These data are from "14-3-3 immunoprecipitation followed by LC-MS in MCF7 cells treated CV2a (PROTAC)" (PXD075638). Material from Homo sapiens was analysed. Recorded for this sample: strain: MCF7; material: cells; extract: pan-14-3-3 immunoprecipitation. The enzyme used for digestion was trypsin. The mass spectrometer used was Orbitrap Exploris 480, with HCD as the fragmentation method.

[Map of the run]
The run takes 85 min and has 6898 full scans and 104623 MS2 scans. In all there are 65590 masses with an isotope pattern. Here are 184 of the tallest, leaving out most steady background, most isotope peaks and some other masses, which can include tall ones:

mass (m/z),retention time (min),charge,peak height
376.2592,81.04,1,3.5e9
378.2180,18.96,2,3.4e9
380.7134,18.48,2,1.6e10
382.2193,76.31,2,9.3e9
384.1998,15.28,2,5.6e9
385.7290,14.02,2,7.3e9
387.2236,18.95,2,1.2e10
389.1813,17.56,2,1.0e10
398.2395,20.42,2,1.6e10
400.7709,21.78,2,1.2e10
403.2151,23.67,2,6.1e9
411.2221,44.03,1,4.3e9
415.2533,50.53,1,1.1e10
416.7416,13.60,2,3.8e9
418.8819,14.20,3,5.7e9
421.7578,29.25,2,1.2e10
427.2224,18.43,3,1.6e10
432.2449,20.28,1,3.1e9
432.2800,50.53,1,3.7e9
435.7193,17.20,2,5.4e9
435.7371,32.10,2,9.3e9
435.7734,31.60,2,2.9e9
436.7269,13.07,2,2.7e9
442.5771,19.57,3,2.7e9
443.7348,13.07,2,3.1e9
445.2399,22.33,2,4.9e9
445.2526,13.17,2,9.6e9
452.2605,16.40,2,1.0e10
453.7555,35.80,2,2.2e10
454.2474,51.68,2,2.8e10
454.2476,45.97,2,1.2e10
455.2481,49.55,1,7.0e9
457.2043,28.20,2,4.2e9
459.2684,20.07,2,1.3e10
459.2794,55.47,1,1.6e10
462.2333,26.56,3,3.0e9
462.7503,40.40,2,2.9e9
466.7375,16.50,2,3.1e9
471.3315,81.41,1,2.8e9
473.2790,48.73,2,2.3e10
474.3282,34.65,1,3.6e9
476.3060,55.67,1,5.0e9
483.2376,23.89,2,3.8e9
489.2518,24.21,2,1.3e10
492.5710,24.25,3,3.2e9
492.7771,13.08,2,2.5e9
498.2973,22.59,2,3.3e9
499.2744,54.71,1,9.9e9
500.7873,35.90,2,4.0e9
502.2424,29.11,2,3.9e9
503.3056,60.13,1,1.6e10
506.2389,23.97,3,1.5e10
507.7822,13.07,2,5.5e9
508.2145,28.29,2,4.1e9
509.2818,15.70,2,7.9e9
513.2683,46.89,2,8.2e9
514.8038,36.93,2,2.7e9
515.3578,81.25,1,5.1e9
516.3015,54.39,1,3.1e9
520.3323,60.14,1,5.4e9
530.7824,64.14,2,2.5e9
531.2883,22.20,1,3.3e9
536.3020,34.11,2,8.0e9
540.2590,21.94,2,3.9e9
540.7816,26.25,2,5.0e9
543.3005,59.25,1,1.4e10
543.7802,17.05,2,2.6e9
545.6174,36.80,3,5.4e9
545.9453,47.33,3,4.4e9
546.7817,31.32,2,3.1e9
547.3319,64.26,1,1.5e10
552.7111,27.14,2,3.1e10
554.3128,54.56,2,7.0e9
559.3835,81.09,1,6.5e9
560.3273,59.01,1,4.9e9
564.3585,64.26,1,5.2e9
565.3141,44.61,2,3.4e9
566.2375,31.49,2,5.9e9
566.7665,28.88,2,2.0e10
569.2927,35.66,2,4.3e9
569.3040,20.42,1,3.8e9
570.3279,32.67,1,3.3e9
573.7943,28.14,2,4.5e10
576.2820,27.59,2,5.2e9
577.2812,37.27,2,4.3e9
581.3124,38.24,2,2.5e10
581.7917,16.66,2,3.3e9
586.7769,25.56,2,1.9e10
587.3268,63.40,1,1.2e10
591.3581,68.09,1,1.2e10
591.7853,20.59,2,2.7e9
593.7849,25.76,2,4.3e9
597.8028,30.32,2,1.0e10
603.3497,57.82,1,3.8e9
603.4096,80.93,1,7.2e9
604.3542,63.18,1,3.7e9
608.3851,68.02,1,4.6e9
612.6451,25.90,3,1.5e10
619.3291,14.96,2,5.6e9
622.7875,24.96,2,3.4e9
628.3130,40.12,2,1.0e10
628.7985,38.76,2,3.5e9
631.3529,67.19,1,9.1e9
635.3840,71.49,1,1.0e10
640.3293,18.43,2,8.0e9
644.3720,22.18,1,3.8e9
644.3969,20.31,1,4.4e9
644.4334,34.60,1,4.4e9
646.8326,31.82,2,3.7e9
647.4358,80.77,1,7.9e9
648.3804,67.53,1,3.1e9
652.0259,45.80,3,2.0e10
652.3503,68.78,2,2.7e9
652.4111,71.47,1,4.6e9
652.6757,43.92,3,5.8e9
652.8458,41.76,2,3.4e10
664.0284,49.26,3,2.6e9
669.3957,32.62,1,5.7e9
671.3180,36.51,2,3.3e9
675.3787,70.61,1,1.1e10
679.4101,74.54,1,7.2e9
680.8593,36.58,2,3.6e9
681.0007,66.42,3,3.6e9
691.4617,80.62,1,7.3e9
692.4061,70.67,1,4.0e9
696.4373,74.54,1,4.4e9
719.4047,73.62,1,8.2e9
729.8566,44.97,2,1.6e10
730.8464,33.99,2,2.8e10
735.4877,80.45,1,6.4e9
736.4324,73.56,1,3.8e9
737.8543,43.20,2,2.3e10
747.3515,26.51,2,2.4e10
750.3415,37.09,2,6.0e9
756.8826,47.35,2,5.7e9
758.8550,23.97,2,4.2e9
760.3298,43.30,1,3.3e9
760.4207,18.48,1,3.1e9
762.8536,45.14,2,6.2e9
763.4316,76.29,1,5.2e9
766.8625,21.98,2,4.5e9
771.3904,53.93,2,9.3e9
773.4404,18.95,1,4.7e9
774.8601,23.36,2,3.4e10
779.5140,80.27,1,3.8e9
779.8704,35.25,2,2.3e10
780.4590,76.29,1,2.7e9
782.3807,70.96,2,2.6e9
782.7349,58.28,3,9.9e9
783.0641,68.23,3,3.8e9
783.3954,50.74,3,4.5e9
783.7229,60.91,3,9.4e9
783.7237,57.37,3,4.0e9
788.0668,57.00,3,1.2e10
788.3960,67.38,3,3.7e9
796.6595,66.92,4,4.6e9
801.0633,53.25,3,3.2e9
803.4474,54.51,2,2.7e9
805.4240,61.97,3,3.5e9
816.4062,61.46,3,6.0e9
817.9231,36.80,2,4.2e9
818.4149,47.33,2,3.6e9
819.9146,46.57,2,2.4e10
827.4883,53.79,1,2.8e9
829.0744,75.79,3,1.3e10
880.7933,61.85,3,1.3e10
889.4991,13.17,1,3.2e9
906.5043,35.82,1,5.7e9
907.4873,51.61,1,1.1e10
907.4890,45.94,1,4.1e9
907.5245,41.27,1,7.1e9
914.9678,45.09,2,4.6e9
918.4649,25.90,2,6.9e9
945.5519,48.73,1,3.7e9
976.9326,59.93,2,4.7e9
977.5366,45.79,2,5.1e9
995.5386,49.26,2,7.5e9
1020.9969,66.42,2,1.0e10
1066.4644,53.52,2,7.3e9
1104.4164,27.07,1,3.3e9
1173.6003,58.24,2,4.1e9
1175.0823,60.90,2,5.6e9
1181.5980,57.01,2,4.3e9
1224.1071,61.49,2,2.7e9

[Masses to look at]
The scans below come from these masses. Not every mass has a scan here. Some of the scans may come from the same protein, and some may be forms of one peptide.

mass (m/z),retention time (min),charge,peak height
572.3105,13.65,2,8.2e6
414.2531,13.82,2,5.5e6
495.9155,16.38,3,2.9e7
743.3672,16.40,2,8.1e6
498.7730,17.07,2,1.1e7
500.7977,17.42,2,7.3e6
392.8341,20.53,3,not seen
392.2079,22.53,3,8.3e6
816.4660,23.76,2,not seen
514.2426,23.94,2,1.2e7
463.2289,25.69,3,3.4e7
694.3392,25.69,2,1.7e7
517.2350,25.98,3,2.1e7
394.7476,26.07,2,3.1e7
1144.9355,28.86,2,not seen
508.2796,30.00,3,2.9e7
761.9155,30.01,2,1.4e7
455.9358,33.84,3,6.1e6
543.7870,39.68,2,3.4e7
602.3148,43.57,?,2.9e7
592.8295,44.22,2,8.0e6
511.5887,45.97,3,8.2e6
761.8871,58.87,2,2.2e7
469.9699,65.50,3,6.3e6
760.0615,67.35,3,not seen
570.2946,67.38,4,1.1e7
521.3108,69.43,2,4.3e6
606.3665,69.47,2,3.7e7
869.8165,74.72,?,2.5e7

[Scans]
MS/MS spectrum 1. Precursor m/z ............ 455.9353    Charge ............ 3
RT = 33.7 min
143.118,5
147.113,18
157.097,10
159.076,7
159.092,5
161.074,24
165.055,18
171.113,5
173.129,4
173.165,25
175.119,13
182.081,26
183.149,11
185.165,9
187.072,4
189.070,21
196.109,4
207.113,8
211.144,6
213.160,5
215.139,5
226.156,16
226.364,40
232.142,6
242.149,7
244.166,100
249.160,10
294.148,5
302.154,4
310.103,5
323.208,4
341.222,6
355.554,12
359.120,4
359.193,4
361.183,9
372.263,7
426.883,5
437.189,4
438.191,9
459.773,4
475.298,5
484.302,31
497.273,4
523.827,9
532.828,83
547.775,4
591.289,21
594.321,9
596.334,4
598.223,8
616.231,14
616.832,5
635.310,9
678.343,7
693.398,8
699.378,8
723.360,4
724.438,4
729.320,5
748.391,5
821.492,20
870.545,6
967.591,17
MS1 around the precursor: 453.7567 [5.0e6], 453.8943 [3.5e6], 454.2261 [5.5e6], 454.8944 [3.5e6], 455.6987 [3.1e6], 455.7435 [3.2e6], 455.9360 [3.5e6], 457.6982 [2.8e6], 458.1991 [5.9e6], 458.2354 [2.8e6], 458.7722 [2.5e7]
What it could be:
  GMIPPGTQLVKPK 0.99
Source protein: E3 ubiquitin-protein ligase MYCBP2 (MYCBP2, O75592)
Ions assigned: 147.11 [y1+] | 159.08 [internal GT] | 161.07 [a2+] | 183.15 [internal IP-CO] | 185.17 [internal LV-CO] | 189.07 [b2+] | 211.14 [internal IP] | 213.16 [internal LV] | 226.16 [y2-H2O+] | 242.15 [internal QL] | 244.17 [y2+] | 302.15 [b3+] | 341.22 [internal QLV] | 355.55 [y10+++] | 372.26 [y3+] | 475.30 [y9-H2O++] | 484.30 [y9++] | 497.27 [internal PGTQL] | 523.83 [y10-H2O++] | 532.83 [y10++] | 870.55 [y8+] | 967.59 [y9+]

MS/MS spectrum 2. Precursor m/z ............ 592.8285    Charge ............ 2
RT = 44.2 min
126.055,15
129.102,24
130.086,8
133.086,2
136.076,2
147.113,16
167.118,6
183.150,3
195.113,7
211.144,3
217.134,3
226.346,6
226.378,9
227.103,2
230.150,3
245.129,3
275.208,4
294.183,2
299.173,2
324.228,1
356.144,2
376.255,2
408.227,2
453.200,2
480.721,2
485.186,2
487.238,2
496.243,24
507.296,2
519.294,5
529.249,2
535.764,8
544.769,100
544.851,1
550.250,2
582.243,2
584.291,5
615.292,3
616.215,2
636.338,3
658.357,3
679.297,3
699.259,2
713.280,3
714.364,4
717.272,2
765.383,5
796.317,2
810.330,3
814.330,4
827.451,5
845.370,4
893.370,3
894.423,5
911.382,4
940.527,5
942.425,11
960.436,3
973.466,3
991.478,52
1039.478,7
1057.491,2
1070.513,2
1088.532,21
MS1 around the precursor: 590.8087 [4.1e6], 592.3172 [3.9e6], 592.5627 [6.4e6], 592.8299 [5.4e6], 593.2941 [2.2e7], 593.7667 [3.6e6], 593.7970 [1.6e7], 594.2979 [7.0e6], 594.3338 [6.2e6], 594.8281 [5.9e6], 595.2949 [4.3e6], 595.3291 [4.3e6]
What it could be:
  FPLLVAHMEK 0.90
Source protein: E3 ubiquitin-protein ligase MYCBP2 (MYCBP2, O75592)
Ions assigned: 129.10 [y1-H2O+] | 130.09 [y1-NH3+] | 147.11 [y1+] | 217.13 [a2+] | 245.13 [b2+] | 519.29 [y9++] | 615.29 [y5+] | 714.36 [y6+] | 827.45 [y7+] | 940.53 [y8+]

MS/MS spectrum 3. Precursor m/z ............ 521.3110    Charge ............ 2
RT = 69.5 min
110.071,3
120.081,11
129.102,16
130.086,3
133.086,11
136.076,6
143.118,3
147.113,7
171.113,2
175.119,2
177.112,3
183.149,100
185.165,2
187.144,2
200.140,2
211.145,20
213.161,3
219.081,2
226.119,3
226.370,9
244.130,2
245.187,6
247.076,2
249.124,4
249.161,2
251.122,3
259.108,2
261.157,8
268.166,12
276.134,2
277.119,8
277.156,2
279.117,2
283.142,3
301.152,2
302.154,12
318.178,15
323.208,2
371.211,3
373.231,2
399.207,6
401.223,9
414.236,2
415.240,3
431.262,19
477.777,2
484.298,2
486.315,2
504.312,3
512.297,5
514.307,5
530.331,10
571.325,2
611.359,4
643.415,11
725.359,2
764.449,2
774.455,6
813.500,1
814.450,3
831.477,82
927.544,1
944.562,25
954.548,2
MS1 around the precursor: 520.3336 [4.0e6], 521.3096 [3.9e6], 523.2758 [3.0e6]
What it could be:
  PIGMLVLGNK 0.99
Source protein: E3 ubiquitin-protein ligase MYCBP2 (MYCBP2, O75592)
Ions assigned: 129.10 [y1-H2O+] | 130.09 [y1-NH3+] | 143.12 [internal IG-CO] | 147.11 [y1+] | 171.11 [internal IG] | 183.15 [a2+] | 185.17 [internal LV-CO] | 211.15 [b2+] | 213.16 [internal LV] | 244.13 [y2-NH3+] | 261.16 [y2+] | 268.17 [b3+] | 301.15 [y3-NH3+] | 302.15 [internal IGM] | 318.18 [y3+] | 371.21 [a4+] | 399.21 [b4+] | 401.22 [internal GMLV] | 414.24 [y4-NH3+] | 415.24 [internal IGML] | 431.26 [y4+] | 530.33 [y5+] | 611.36 [b6+] | 643.42 [y6+] | 774.46 [y7+] | 814.45 [y8-NH3+] | 831.48 [y8+] | 927.54 [y9-NH3+] | 944.56 [y9+]

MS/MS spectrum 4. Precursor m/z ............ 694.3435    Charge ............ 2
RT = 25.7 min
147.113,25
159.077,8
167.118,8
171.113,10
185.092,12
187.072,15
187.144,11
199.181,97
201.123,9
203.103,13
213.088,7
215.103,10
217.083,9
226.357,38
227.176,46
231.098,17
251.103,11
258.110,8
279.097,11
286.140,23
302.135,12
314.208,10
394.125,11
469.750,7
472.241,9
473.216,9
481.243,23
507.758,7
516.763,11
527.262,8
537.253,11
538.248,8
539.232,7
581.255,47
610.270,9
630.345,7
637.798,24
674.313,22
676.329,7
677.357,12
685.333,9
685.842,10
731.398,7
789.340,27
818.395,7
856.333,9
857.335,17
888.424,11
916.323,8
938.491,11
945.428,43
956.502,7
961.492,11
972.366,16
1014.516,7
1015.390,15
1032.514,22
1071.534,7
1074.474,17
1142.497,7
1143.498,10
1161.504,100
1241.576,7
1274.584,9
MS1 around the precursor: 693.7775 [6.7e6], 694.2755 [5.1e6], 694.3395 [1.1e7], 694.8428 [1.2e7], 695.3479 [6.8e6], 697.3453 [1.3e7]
What it could be:
  ILSEGVDHC[Carbamidomethyl]MVK 0.90
Source protein: E3 ubiquitin-protein ligase MYCBP2 (MYCBP2, O75592)
Ions assigned: 147.11 [y1+] | 159.08 [internal EG-CO] | 187.07 [internal EG] | 199.18 [a2+] | 201.12 [internal LS] | 215.10 [internal VD] | 217.08 [internal SE] | 227.18 [b2+] | 286.14 [internal EGV] | 314.21 [b3+] | 473.22 [y8++] | 537.25 [y4+] | 581.26 [y10++] | 637.80 [y11++] | 674.31 [y5+] | 685.33 [prec-H2O++] | 789.34 [y6+] | 945.43 [y8+] | 1074.47 [y9+] | 1142.50 [b10+] | 1143.50 [y10-H2O+] | 1161.50 [y10+] | 1241.58 [b11+] | 1274.58 [y11+]

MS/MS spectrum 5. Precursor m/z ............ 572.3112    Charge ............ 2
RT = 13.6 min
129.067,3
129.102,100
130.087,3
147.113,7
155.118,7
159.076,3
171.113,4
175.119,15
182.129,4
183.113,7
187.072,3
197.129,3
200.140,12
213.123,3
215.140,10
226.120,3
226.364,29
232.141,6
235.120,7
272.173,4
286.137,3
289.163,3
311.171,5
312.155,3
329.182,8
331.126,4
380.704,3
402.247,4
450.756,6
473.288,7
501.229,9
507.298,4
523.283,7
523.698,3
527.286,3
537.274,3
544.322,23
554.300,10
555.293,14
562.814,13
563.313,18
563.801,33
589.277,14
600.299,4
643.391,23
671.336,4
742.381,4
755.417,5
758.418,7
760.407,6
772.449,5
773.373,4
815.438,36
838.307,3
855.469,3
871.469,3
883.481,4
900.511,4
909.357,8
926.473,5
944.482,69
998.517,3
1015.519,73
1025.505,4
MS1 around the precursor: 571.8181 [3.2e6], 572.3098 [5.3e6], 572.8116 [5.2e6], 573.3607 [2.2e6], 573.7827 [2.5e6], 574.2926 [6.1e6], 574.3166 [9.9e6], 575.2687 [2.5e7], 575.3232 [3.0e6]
What it could be:
  KAEGSPNQGKK 0.90
Source protein: Ribosome-binding protein 1 (RRBP1, Q9P2E9)
Ions assigned: 129.10 [y1-H2O+] | 130.09 [y1-NH3+] | 147.11 [y1+] | 159.08 [internal EG-CO] | 182.13 [b2-H2O+] | 183.11 [b2-NH3+] | 187.07 [internal EG] | 200.14 [b2+] | 311.17 [b3-H2O+] | 312.16 [b3-NH3+] | 329.18 [b3+] | 563.80 [prec-NH3++] | 758.42 [y7+] | 815.44 [y8+] | 926.47 [y9-H2O+] | 944.48 [y9+] | 1015.52 [y10+]

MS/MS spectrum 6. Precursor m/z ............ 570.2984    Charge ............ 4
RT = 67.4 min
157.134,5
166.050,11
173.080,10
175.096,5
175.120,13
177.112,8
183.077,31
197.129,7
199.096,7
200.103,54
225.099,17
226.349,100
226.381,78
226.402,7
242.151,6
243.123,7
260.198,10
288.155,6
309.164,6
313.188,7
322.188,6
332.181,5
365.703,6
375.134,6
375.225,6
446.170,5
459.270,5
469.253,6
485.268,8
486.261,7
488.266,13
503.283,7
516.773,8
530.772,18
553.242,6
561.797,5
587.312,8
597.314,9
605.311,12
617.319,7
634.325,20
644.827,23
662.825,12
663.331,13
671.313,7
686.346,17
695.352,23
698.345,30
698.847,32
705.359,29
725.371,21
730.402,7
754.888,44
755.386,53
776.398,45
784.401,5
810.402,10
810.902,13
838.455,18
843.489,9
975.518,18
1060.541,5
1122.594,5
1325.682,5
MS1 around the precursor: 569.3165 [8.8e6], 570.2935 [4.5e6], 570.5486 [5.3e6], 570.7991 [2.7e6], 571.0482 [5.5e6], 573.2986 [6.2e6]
What it could be:
  SHAALHILGC[Carbamidomethyl]LDTLAAMQDLK 0.99
Source protein: E3 ubiquitin-protein ligase MYCBP2 (MYCBP2, O75592)
Ions assigned: 225.10 [b2+] | 260.20 [y2+] | 309.16 [b6++] | 365.70 [b7++] | 375.13 [internal MQD] | 375.23 [y3+] | 446.17 [internal GC[Carbamidomethyl]LD] | 485.27 [y4-H2O+] | 486.26 [y4-NH3+] | 503.28 [y4+] | 530.77 [b10++] | 587.31 [b11++] | 617.32 [b6+] | 634.33 [y5+] | 644.83 [b12++] | 686.35 [b13-H2O++] | 695.35 [b13++] | 705.36 [y6+] | 730.40 [b7+] | 776.40 [y7+] | 843.49 [b8+] | 1060.54 [b10+]
Likely co-fragmented peptide: AQLADSFHLQQFFR, charge 3, m/z 569.96; its peaks: 175.12 [y1+] | 200.10 [b2+] | 313.19 [b3+] | 322.19 [y2+] | 597.31 [y4+] | 725.37 [y5+] | 838.46 [y6+] | 975.52 [y7+] | 1122.59 [y8+]

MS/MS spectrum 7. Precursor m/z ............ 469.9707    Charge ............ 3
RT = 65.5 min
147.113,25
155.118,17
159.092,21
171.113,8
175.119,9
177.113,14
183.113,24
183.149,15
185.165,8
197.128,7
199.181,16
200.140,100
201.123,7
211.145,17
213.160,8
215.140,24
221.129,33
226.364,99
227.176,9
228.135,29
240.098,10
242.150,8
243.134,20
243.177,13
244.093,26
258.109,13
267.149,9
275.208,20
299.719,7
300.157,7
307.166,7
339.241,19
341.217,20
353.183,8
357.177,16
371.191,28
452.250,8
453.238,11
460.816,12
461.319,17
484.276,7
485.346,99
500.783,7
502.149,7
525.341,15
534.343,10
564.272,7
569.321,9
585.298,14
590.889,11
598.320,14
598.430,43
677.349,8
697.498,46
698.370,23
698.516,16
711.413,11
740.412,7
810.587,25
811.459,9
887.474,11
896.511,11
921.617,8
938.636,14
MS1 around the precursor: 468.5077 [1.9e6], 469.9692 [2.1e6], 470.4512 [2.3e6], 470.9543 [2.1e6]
What it could be:
  NLLEQIVLPLKK 0.99
Source protein: Metastasis-associated in colon cancer protein 1 (MACC1, Q6ZN28)
Ions assigned: 147.11 [y1+] | 183.15 [internal LP-CO] | 185.17 [internal IV-CO] | 199.18 [internal LL-CO] | 200.14 [a2+] | 211.15 [internal LP] | 213.16 [internal IV] | 215.14 [internal LE-CO] | 227.18 [internal LL] | 228.14 [b2+] | 240.10 [internal EQ-H2O] | 242.15 [internal QI] | 243.13 [internal LE] | 243.18 [y4++] | 258.11 [internal EQ] | 275.21 [y2+] | 299.72 [y5++] | 339.24 [internal PLK] | 341.22 [b3+] | 353.18 [internal LEQ-H2O] | 371.19 [internal LEQ] | 452.25 [b4-H2O+] | 453.24 [b4-NH3+] | 461.32 [y8-NH3++] | 484.28 [internal LLEQ] | 485.35 [y4+] | 525.34 [y9-H2O++] | 534.34 [y9++] | 590.89 [y10++] | 598.32 [b5+] | 598.43 [y5+] | 697.50 [y6+] | 711.41 [b6+] | 810.59 [y7+] | 921.62 [y8-NH3+] | 938.64 [y8+]

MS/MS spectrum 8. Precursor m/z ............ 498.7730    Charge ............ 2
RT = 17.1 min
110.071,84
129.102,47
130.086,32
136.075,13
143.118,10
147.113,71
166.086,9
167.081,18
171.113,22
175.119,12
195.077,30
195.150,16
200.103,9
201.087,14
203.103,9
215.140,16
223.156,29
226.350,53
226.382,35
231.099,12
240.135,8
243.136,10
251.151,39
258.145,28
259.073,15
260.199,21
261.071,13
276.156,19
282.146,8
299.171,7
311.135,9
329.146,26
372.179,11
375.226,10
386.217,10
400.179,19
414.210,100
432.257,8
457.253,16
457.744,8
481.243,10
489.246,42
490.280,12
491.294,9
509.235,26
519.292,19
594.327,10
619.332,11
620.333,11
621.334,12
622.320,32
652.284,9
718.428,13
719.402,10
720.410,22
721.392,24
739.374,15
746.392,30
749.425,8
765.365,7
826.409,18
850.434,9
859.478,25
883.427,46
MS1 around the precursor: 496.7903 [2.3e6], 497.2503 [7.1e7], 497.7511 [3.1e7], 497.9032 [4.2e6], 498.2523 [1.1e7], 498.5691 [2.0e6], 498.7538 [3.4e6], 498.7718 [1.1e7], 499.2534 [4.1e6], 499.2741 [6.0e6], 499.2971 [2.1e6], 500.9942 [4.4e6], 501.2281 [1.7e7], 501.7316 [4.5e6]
What it could be:
  HLEEIVEK 0.99
Source protein: Ribosome-binding protein 1 (RRBP1, Q9P2E9)
Ions assigned: 110.07 [immonium H] | 129.10 [y1-H2O+] | 130.09 [y1-NH3+] | 147.11 [y1+] | 223.16 [a2+] | 251.15 [b2+] | 258.15 [y2-H2O+] | 276.16 [y2+] | 372.18 [internal LEE] | 375.23 [y3+] | 481.24 [a4+] | 509.24 [b4+] | 594.33 [a5+] | 622.32 [b5+] | 721.39 [b6+] | 746.39 [y6+] | 850.43 [b7+] | 859.48 [y7+]
Likely co-fragmented peptide: IGSGYSGTVR, charge 2, m/z 498.76; its peaks: 171.11 [b2+] | 175.12 [y1+] | 432.26 [y4+] | 519.29 [y5+] | 739.37 [y7+] | 826.41 [y8+] | 883.43 [y9+]

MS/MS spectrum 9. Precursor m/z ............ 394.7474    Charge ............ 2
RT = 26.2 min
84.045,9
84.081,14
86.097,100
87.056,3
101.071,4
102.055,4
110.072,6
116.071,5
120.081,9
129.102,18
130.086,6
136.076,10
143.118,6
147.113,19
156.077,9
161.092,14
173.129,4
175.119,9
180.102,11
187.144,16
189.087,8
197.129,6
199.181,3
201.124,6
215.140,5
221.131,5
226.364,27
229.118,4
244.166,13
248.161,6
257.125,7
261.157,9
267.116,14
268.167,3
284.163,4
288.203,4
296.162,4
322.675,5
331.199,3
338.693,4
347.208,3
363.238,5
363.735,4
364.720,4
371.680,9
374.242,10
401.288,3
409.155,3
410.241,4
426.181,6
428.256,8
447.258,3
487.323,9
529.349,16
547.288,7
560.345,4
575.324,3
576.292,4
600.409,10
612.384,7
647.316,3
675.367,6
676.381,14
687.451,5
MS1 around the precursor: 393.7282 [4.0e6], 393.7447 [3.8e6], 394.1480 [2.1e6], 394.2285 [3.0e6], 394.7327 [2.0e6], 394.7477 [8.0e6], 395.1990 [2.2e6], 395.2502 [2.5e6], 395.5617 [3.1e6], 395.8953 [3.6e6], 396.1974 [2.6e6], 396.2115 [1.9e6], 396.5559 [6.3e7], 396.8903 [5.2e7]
What it could be:
  TSLILNK 0.99
Source protein: E3 ubiquitin-protein ligase MYCBP2 (MYCBP2, O75592)
Ions assigned: 84.08 [immonium K-NH3] | 86.10 [immonium L/I] | 87.06 [immonium N] | 129.10 [y1-H2O+] | 130.09 [y1-NH3+] | 147.11 [y1+] | 161.09 [a2+] | 189.09 [b2+] | 244.17 [y4++] | 261.16 [y2+] | 284.16 [b3-H2O+] | 374.24 [y3+] | 487.32 [y4+] | 600.41 [y5+] | 687.45 [y6+]

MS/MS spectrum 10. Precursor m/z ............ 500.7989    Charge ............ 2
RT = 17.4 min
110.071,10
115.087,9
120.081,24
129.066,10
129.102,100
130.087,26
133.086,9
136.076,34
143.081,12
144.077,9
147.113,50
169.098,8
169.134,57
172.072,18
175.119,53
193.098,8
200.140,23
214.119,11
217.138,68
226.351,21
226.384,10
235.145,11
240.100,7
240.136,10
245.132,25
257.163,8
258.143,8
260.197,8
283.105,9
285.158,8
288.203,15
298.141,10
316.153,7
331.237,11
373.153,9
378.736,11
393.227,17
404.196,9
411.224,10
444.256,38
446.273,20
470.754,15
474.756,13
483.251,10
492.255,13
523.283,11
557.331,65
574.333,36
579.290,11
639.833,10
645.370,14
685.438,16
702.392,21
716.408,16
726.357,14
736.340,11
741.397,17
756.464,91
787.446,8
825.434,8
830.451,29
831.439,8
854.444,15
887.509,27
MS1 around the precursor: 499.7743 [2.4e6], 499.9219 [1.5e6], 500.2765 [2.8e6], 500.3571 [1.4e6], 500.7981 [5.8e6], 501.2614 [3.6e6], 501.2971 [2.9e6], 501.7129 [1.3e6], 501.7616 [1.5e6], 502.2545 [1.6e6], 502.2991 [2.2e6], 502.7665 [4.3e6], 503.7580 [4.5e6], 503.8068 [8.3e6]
What it could be:
  LMAKPEALK 0.99
Source protein: MICAL-like protein 2 (MICALL2, Q8IY33)
Ions assigned: 129.10 [y1-H2O+] | 130.09 [y1-NH3+] | 147.11 [y1+] | 214.12 [b4-NH3++] | 217.14 [a2+] | 245.13 [b2+] | 260.20 [y2+] | 298.14 [internal PEA] | 331.24 [y3+] | 378.74 [y7++] | 411.22 [internal PEAL] | 557.33 [y5+] | 741.40 [b7+] | 756.46 [y7+] | 887.51 [y8+]

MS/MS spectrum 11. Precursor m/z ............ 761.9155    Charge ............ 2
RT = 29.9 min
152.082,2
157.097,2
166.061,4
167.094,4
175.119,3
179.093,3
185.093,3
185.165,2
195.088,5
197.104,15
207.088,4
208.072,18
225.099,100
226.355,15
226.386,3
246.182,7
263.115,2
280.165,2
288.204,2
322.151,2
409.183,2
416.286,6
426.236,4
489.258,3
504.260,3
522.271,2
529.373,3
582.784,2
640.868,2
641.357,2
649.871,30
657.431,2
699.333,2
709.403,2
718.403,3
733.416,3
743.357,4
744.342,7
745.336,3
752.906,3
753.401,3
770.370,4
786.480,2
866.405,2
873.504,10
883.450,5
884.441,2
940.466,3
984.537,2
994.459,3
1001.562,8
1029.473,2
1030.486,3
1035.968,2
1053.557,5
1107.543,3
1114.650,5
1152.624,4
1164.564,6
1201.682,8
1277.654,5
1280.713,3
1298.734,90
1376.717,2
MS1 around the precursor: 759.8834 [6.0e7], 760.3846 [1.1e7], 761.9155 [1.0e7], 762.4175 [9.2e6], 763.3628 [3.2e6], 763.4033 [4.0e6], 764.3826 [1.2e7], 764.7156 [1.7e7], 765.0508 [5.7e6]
What it could be:
  SHPSLQSEQIGIVK 0.99
Source protein: E3 ubiquitin-protein ligase MYCBP2 (MYCBP2, O75592)
Ions assigned: 157.10 [internal PS-CO] | 185.09 [internal PS] | 197.10 [a2+] | 207.09 [b2-H2O+] | 225.10 [b2+] | 246.18 [y2+] | 322.15 [b3+] | 409.18 [b4+] | 416.29 [y4+] | 426.24 [internal PSLQ] | 504.26 [b5-H2O+] | 522.27 [b5+] | 529.37 [y5+] | 582.78 [b11++] | 640.87 [y12-H2O++] | 641.36 [y12-NH3++] | 649.87 [y12++] | 657.43 [y6+] | 709.40 [y13-H2O++] | 718.40 [y13++] | 752.91 [prec-H2O++] | 753.40 [prec-NH3++] | 786.48 [y7+] | 866.41 [b8+] | 873.50 [y8+] | 984.54 [y9-NH3+] | 994.46 [b9+] | 1001.56 [y9+] | 1107.54 [b10+] | 1114.65 [y10+] | 1164.56 [b11+] | 1201.68 [y11+] | 1277.65 [b12+] | 1280.71 [y12-H2O+] | 1298.73 [y12+] | 1376.72 [b13+]

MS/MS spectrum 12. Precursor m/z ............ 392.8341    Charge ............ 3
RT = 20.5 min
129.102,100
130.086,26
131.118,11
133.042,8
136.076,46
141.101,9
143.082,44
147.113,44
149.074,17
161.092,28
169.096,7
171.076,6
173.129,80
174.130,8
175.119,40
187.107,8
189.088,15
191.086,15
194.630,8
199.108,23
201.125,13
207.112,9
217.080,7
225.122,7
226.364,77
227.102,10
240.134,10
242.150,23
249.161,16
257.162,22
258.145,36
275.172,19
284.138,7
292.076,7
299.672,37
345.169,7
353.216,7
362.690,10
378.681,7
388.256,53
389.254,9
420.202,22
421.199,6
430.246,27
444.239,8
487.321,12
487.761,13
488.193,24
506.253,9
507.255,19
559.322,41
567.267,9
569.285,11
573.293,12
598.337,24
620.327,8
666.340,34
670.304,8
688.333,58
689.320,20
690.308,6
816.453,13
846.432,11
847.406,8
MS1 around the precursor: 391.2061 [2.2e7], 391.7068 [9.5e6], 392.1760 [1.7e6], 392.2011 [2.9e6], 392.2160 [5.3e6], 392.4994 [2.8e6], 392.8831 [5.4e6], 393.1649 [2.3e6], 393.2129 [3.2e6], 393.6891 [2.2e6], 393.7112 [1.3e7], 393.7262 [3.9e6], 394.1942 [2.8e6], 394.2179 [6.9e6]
What it could be:
  SMMC[Carbamidomethyl]PPGMHK via the M+1 peak 0.60
Source protein: E3 ubiquitin-protein ligase MYCBP2 (MYCBP2, O75592), if the peptide is right
Ions assigned: 129.10 [y1-H2O+] | 130.09 [y1-NH3+] | 133.04 [immonium C(cam)] | 147.11 [y1+] | 191.09 [a2+] | 569.29 [y5+] | 666.34 [y6+]

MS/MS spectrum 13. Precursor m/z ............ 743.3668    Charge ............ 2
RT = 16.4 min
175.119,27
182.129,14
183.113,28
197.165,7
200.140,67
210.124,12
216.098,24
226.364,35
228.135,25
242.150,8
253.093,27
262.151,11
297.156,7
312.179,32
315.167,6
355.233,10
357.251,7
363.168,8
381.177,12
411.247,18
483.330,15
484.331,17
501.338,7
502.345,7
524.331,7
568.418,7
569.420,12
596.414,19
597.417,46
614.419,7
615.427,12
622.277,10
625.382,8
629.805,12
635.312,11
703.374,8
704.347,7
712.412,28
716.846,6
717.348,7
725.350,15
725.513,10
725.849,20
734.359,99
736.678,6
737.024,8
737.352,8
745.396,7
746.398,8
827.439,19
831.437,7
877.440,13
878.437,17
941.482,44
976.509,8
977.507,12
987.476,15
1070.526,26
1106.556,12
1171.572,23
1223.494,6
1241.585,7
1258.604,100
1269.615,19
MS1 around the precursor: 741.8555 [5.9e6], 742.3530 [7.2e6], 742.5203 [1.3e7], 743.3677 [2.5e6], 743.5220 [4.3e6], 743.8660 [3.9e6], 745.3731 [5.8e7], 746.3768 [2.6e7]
What it could be:
  QVSTENDSTLVHR 0.99
Source protein: E3 ubiquitin-protein ligase MYCBP2 (MYCBP2, O75592)
Ions assigned: 175.12 [y1+] | 200.14 [a2+] | 210.12 [b2-H2O+] | 228.14 [b2+] | 297.16 [b3-H2O+] | 312.18 [y2+] | 315.17 [b3+] | 411.25 [y3+] | 524.33 [y4+] | 625.38 [y5+] | 629.81 [y11++] | 712.41 [y6+] | 734.36 [prec-H2O++] | 827.44 [y7+] | 941.48 [y8+] | 1070.53 [y9+] | 1171.57 [y10+] | 1241.59 [y11-NH3+] | 1258.60 [y11+]

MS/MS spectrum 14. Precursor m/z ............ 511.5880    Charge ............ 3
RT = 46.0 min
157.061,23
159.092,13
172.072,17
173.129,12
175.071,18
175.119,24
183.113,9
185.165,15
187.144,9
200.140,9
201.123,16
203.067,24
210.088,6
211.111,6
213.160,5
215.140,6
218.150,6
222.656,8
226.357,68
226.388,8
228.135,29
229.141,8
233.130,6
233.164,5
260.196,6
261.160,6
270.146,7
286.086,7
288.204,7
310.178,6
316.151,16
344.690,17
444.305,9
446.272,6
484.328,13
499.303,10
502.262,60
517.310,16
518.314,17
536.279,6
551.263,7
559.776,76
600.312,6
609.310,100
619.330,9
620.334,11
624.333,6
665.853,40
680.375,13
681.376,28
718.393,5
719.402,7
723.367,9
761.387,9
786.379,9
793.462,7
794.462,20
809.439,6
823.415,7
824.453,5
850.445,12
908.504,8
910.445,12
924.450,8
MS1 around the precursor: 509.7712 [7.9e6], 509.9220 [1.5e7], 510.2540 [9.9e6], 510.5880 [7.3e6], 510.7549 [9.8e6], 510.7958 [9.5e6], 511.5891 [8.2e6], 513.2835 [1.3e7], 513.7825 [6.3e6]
What it could be:
  SDIVDSLDEDRLR 0.99
Source protein: MICAL-like protein 2 (MICALL2, Q8IY33)
Ions assigned: 173.13 [internal SL-CO] | 175.07 [a2+] | 175.12 [y1+] | 183.11 [internal SL-H2O] | 185.17 [internal IV-CO] | 201.12 [internal SL] | 203.07 [b2+] | 213.16 [internal IV] | 222.66 [y3++] | 288.20 [y2+] | 316.15 [b3+] | 344.69 [y5++] | 444.31 [y3+] | 502.26 [y8++] | 551.26 [y9-NH3++] | 559.78 [y9++] | 609.31 [y10++] | 665.85 [y11++] | 723.37 [y12++] | 786.38 [y6-NH3+]
Likely co-fragmented peptide: LNLYAASLR, charge 2, m/z 510.80; its peaks: 228.14 [b2+] | 446.27 [y4+] | 517.31 [y5+] | 680.38 [y6+] | 793.46 [y7+]

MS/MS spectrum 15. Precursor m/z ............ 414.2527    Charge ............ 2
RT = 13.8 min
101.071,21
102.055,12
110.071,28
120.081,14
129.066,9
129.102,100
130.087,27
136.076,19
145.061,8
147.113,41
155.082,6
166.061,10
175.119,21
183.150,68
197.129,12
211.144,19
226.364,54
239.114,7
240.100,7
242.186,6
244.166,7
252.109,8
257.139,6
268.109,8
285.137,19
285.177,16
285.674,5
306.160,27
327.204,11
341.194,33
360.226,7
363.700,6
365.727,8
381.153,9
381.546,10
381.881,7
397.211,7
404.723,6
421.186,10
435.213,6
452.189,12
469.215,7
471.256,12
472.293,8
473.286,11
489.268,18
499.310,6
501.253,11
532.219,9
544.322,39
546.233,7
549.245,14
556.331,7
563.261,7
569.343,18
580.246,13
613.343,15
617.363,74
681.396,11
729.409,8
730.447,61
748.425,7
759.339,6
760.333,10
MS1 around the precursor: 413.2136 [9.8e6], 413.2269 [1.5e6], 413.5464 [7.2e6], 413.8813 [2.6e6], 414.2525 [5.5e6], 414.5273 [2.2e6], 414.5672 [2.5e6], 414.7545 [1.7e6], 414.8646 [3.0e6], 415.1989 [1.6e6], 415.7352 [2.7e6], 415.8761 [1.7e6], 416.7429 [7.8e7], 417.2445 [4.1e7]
What it could be:
  PLKENVK 0.98
Source protein: E3 ubiquitin-protein ligase MYCBP2 (MYCBP2, O75592)
Ions assigned: 102.06 [immonium E] | 129.10 [y1-H2O+] | 130.09 [y1-NH3+] | 147.11 [y1+] | 183.15 [a2+] | 211.14 [b2+] | 360.23 [y3+] | 365.73 [y6++] | 471.26 [y4-H2O+] | 489.27 [y4+] | 617.36 [y5+] | 681.40 [b6+] | 730.45 [y6+]

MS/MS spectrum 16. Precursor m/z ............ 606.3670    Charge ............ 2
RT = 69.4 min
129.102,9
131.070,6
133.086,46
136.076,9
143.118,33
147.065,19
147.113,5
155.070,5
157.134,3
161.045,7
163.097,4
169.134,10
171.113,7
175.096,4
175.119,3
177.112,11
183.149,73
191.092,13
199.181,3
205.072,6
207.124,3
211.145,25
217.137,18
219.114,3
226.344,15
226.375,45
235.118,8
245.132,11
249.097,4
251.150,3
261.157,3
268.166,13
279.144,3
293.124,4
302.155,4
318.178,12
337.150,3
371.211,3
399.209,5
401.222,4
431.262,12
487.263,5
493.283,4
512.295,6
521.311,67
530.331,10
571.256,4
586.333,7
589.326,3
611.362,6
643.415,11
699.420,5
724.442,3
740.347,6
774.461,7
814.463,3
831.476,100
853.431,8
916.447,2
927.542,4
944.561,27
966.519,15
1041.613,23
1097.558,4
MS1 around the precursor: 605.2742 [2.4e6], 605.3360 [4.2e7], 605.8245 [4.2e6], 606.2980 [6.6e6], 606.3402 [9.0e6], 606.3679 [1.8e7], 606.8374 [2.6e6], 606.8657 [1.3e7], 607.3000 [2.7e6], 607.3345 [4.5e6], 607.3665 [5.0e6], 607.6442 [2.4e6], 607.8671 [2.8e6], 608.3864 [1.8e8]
Against scan 3, the neutral mass is about 170.11 Da heavier. Shared peaks include scan 3's y2+, y3+, y4+, y5+, y6+, y7+, y8+ and y9+.
What it could be:
  GIPIGMLVLGNK 0.90
Source protein: E3 ubiquitin-protein ligase MYCBP2 (MYCBP2, O75592)
Ions assigned: 129.10 [y1-H2O+] | 143.12 [a2+] | 147.11 [y1+] | 171.11 [b2+] | 183.15 [internal IP-CO] | 211.15 [internal IP] | 217.14 [internal ML-CO] | 245.13 [internal ML] | 261.16 [y2+] | 268.17 [b3+] | 302.16 [internal IGM] | 318.18 [y3+] | 399.21 [internal PIGM] | 401.22 [internal GMLV] | 431.26 [y4+] | 521.31 [y10++] | 530.33 [y5+] | 611.36 [internal PIGMLV] | 643.42 [y6+] | 774.46 [y7+] | 831.48 [y8+] | 927.54 [y9-NH3+] | 944.56 [y9+] | 1041.61 [y10+]

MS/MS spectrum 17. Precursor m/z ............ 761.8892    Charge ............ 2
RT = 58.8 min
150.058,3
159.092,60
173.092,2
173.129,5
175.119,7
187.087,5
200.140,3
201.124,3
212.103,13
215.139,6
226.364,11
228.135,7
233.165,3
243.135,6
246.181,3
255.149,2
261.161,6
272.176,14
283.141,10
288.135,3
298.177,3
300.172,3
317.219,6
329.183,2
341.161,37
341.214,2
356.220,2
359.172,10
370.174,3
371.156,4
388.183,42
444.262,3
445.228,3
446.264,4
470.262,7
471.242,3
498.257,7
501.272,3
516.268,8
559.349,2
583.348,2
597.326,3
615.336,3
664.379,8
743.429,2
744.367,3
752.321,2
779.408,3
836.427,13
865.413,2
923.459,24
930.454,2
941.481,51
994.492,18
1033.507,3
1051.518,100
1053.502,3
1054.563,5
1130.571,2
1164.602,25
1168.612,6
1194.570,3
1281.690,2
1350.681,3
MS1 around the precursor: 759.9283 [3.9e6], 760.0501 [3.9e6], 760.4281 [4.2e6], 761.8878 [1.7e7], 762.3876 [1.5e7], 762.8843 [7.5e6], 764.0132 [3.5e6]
What it could be:
  ATWIGASGDQTFLR 0.99
Source protein: E3 ubiquitin-protein ligase MYCBP2 (MYCBP2, O75592)
Ions assigned: 159.09 [immonium W] | 173.09 [b2+] | 175.12 [y1+] | 233.17 [internal FL-CO] | 261.16 [internal FL] | 272.18 [internal WI-CO] | 288.14 [internal TW] | 300.17 [internal WI] | 329.18 [internal IGAS] | 341.16 [b3-H2O+] | 359.17 [b3+] | 664.38 [y5+] | 744.37 [b8+] | 779.41 [y6+] | 836.43 [y7+] | 923.46 [y8+] | 994.49 [y9+] | 1033.51 [y10-H2O+] | 1051.52 [y10+] | 1164.60 [y11+] | 1350.68 [y12+]

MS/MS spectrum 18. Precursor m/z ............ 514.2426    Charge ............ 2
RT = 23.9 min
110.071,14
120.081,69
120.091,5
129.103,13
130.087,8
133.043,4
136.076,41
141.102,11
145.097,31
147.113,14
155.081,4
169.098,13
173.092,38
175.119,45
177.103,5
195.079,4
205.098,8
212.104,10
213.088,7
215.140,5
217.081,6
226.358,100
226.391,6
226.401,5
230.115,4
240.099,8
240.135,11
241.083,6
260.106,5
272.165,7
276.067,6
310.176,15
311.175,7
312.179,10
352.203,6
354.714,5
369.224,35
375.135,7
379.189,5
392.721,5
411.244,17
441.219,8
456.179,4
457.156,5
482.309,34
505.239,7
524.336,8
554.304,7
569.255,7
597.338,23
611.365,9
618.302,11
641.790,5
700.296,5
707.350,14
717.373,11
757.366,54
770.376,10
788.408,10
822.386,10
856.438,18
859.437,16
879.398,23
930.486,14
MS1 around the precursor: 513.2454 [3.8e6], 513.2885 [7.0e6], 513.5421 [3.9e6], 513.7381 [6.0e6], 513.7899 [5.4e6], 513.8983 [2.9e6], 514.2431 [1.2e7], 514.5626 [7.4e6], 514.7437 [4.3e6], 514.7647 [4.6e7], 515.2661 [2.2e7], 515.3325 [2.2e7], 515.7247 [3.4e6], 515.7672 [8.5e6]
What it could be:
  QESELMYK 0.99
Source protein: MICAL-like protein 2 (MICALL2, Q8IY33)
Ions assigned: 129.10 [y1-H2O+] | 130.09 [y1-NH3+] | 136.08 [immonium Y] | 147.11 [y1+] | 230.12 [a2+] | 240.10 [b2-H2O+] | 241.08 [b2-NH3+] | 310.18 [y2+] | 441.22 [y3+] | 456.18 [b4-H2O+] | 457.16 [b4-NH3+] | 505.24 [prec-H2O++] | 554.30 [y4+] | 569.26 [b5-H2O+] | 700.30 [b6-H2O+] | 770.38 [y6+]
Likely co-fragmented peptide: TAVC[Carbamidomethyl]DIPPR, charge 2, m/z 514.76; its peaks: 173.09 [b2+] | 175.12 [y1+] | 369.22 [y3+] | 482.31 [y4+] | 597.34 [y5+] | 757.37 [y6+] | 856.44 [y7+]

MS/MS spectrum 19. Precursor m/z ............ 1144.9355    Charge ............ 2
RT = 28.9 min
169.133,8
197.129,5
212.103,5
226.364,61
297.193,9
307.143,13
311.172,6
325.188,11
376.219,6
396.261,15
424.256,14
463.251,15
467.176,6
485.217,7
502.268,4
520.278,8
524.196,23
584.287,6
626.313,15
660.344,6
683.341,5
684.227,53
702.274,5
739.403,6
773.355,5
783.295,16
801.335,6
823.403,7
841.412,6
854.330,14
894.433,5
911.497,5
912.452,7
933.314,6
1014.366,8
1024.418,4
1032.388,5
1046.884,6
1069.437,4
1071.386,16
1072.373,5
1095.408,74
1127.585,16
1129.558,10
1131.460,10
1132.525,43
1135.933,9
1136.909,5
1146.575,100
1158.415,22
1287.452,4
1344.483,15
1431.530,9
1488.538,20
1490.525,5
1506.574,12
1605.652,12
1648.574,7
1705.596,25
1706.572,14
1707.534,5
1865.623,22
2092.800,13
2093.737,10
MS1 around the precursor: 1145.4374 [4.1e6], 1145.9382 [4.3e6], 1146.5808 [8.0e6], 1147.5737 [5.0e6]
What it could be:
  VPGGIC[Carbamidomethyl]GC[Carbamidomethyl]GSGESGC[Carbamidomethyl]AVC[Carbamidomethyl]GC[Carbamidomethyl]C[Carbamidomethyl]K 0.99
Source protein: E3 ubiquitin-protein ligase MYCBP2 (MYCBP2, O75592)
Ions assigned: 169.13 [a2+] | 197.13 [b2+] | 212.10 [internal PGG] | 307.14 [y2+] | 311.17 [b4+] | 325.19 [internal PGGI] | 396.26 [a5+] | 424.26 [b5+] | 467.18 [y3+] | 485.22 [internal PGGIC[Carbamidomethyl]] | 524.20 [y4+] | 584.29 [b6+] | 684.23 [y5+] | 783.30 [y6+] | 801.34 [b8+] | 854.33 [y7+] | 933.31 [y17++] | 1014.37 [y8+] | 1046.88 [y20++] | 1071.39 [y9+] | 1095.41 [y21++] | 1131.46 [b12+] | 1135.93 [prec-H2O++] | 1158.42 [y10+] | 1287.45 [y11+] | 1344.48 [y12+] | 1431.53 [y13+] | 1488.54 [y14+] | 1506.57 [b16+] | 1605.65 [b17+] | 1648.57 [y15+] | 1705.60 [y16+] | 1865.62 [y17+]

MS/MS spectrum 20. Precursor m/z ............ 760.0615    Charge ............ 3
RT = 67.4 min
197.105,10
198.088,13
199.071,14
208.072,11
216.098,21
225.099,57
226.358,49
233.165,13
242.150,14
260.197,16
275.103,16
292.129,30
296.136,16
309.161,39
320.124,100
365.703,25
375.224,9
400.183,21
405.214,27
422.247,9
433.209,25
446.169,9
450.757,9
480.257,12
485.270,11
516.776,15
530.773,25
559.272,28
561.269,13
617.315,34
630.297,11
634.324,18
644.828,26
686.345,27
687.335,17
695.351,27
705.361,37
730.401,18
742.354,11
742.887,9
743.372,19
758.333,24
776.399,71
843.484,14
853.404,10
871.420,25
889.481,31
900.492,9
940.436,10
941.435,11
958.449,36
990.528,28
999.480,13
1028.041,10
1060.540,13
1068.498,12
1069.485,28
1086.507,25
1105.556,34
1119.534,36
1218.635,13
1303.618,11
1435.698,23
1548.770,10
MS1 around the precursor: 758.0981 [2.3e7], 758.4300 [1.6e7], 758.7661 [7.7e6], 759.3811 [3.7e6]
Same neutral mass as scan 6, in a different charge state and at about the same time. Recurring here: scan 6's b10++, b12++, b13++, y2+, y3+, y5+, y6+ and y7+.
What it could be:
  SHAALHILGC[Carbamidomethyl]LDTLAAMQDLK 0.99
Source protein: E3 ubiquitin-protein ligase MYCBP2 (MYCBP2, O75592)
Ions assigned: 197.11 [a2+] | 225.10 [b2+] | 260.20 [y2+] | 296.14 [b3+] | 309.16 [b6++] | 365.70 [b7++] | 375.22 [y3+] | 422.25 [b8++] | 446.17 [internal GC[Carbamidomethyl]LD] | 450.76 [b9++] | 480.26 [b5+] | 485.27 [y4-H2O+] | 530.77 [b10++] | 617.32 [b6+] | 634.32 [y5+] | 644.83 [b12++] | 686.35 [b13-H2O++] | 695.35 [b13++] | 705.36 [y6+] | 730.40 [b7+] | 742.89 [b14-H2O++] | 776.40 [y7+] | 843.48 [b8+] | 889.48 [y8+] | 990.53 [y9+] | 1060.54 [b10+] | 1105.56 [y10+] | 1218.64 [y11+] | 1435.70 [y13+] | 1548.77 [y14+]

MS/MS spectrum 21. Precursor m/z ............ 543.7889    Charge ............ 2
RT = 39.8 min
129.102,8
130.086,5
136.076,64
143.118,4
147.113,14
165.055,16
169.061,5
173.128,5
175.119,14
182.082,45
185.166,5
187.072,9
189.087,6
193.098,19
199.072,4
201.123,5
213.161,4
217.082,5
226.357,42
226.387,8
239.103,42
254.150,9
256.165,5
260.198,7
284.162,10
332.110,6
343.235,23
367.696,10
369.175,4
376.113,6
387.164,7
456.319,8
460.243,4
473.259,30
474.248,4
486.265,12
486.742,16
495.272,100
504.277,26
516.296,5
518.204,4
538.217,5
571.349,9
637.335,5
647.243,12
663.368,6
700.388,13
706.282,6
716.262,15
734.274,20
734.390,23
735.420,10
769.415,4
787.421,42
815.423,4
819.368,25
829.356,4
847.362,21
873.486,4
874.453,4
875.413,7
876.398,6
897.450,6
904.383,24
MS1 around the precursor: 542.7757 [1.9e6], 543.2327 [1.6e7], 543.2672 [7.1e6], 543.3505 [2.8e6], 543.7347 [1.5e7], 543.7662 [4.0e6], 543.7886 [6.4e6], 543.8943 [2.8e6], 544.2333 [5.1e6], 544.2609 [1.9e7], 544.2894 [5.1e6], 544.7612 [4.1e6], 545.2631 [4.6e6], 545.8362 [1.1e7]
What it could be:
  EGISEDLPVK 0.99
Source protein: E3 ubiquitin-protein ligase MYCBP2 (MYCBP2, O75592)
Ions assigned: 129.10 [y1-H2O+] | 130.09 [y1-NH3+] | 147.11 [y1+] | 169.06 [b2-H2O+] | 187.07 [b2+] | 343.24 [y3+] | 369.18 [b4-H2O+] | 456.32 [y4+] | 571.35 [y5+] | 700.39 [y6+] | 769.42 [y7-H2O+] | 787.42 [y7+]

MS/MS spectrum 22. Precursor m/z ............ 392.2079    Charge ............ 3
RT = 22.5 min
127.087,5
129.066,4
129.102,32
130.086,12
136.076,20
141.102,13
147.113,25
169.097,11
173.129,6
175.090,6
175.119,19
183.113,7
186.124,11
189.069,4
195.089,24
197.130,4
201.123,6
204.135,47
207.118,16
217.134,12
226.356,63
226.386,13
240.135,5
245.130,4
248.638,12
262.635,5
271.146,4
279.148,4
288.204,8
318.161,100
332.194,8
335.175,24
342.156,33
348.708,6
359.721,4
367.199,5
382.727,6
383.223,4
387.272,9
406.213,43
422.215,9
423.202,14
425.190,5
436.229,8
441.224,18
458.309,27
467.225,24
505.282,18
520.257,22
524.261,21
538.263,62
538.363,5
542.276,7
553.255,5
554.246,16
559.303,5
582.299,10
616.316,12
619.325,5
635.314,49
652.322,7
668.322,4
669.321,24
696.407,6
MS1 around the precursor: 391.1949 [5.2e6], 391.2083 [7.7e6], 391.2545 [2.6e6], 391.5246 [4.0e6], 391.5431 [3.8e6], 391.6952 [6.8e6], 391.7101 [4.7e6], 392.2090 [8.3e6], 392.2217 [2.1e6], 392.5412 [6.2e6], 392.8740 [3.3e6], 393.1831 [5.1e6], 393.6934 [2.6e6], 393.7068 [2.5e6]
What it could be:
  GHFVTQVAMGK 0.99
Source protein: E3 ubiquitin-protein ligase MYCBP2 (MYCBP2, O75592)
Ions assigned: 129.10 [y1-H2O+] | 130.09 [y1-NH3+] | 147.11 [y1+] | 186.12 [y2-H2O+] | 195.09 [b2+] | 204.14 [y2+] | 262.64 [b5-H2O++] | 335.18 [y3+] | 342.16 [b3+] | 406.21 [y4+] | 441.22 [b4+] | 505.28 [y5+] | 524.26 [b5-H2O+] | 542.28 [b5+] | 559.30 [y10++] | 616.32 [y6-NH3+] | 652.32 [b6-H2O+]

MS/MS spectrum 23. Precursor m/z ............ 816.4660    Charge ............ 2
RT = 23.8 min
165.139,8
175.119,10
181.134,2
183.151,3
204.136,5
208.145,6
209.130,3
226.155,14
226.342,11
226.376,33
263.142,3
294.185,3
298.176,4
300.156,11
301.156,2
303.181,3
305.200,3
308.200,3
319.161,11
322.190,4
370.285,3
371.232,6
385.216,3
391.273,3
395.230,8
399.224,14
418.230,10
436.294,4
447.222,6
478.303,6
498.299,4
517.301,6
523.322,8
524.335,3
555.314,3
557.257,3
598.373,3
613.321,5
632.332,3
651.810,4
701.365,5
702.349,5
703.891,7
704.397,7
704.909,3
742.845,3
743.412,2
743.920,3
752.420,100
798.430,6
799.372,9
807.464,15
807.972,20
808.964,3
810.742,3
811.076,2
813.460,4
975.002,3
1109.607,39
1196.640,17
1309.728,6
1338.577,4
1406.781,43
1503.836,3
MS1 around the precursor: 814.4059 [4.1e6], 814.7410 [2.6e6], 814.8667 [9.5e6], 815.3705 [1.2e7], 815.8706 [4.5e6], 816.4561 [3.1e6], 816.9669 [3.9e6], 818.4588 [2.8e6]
What it could be:
  KPPLSPAQTNPVVQR 0.99
Source protein: MICAL-like protein 2 (MICALL2, Q8IY33)
Ions assigned: 175.12 [y1+] | 208.15 [b2-H2O+] | 209.13 [b2-NH3+] | 226.16 [b2+] | 298.18 [internal PLS] | 303.18 [y2+] | 305.20 [b3-H2O+] | 308.20 [internal PPL] | 385.22 [y3-NH3+] | 395.23 [internal PPLS] | 436.29 [b4+] | 523.32 [b5+] | 555.31 [y10++] | 598.37 [y5+] | 703.89 [y13++] | 704.40 [y13++ isotope] | 743.41 [y14-H2O++] | 743.92 [y14-H2O++ isotope] | 752.42 [y14++] | 807.46 [prec-H2O++] | 807.97 [prec-H2O++ isotope] | 813.46 [y7+] | 1109.61 [y10+] | 1196.64 [y11+] | 1309.73 [y12+] | 1406.78 [y13+] | 1503.84 [y14+]

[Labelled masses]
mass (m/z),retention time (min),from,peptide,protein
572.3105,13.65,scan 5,KAEGSPNQGKK,RRBP1
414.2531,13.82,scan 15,PLKENVK,MYCBP2
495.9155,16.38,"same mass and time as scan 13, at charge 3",QVSTENDSTLVHR,MYCBP2
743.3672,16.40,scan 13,QVSTENDSTLVHR,MYCBP2
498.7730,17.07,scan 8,HLEEIVEK,RRBP1
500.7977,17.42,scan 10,LMAKPEALK,MICALL2
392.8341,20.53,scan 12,SMMC[Carbamidomethyl]PPGMHK via the M+1 peak (uncertain),"MYCBP2, if the peptide is right"
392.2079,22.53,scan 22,GHFVTQVAMGK,MYCBP2
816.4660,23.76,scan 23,KPPLSPAQTNPVVQR,MICALL2
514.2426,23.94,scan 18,QESELMYK,MICALL2
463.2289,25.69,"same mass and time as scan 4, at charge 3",ILSEGVDHC[Carbamidomethyl]MVK,MYCBP2
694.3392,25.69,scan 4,ILSEGVDHC[Carbamidomethyl]MVK,MYCBP2
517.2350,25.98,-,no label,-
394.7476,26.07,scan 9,TSLILNK,MYCBP2
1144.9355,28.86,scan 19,VPGGIC[Carbamidomethyl]GC[Carbamidomethyl]GSGESGC[Carbamidomethyl]AVC[Carbamidomethyl]GC[Carbamidomethyl]C[Carbamidomethyl]K,MYCBP2
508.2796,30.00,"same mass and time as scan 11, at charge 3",SHPSLQSEQIGIVK,MYCBP2
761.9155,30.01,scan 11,SHPSLQSEQIGIVK,MYCBP2
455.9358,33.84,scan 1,GMIPPGTQLVKPK,MYCBP2
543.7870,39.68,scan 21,EGISEDLPVK,MYCBP2
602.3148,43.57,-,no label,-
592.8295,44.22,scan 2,FPLLVAHMEK,MYCBP2
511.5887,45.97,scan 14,SDIVDSLDEDRLR,MICALL2
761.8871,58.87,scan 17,ATWIGASGDQTFLR,MYCBP2
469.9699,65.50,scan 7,NLLEQIVLPLKK,MACC1
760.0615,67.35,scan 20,SHAALHILGC[Carbamidomethyl]LDTLAAMQDLK,MYCBP2
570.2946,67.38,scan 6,SHAALHILGC[Carbamidomethyl]LDTLAAMQDLK,MYCBP2
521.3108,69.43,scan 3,PIGMLVLGNK,MYCBP2
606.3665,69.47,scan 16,GIPIGMLVLGNK,MYCBP2
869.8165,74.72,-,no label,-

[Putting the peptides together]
- Scans 1, 2, 3, 4, 6, 9, 11, 13, 15, 16, 17, 19, 20, 21 and 22: 14 peptides of E3 ubiquitin-protein ligase MYCBP2 (MYCBP2, O75592). These scans cover residues 680-690, 791-812, 1051-1064, 1189-1209, 1508-1519, 1622-1644, 1822-1828, 2270-2276, 2448-2460, 2483-2496, 2611-2622 and 3380-3389 of its 4678 residues. Scan 12 may belong here too.
- Scans 5 and 8: 2 peptides of Ribosome-binding protein 1 (RRBP1, Q9P2E9). These scans cover residues 579-589 and 1176-1183 of its 1410 residues.
- Scans 10, 14, 18 and 23: 4 peptides of MICAL-like protein 2 (MICALL2, Q8IY33). These scans cover residues 149-163, 794-801, 821-829 and 852-864 of its 904 residues.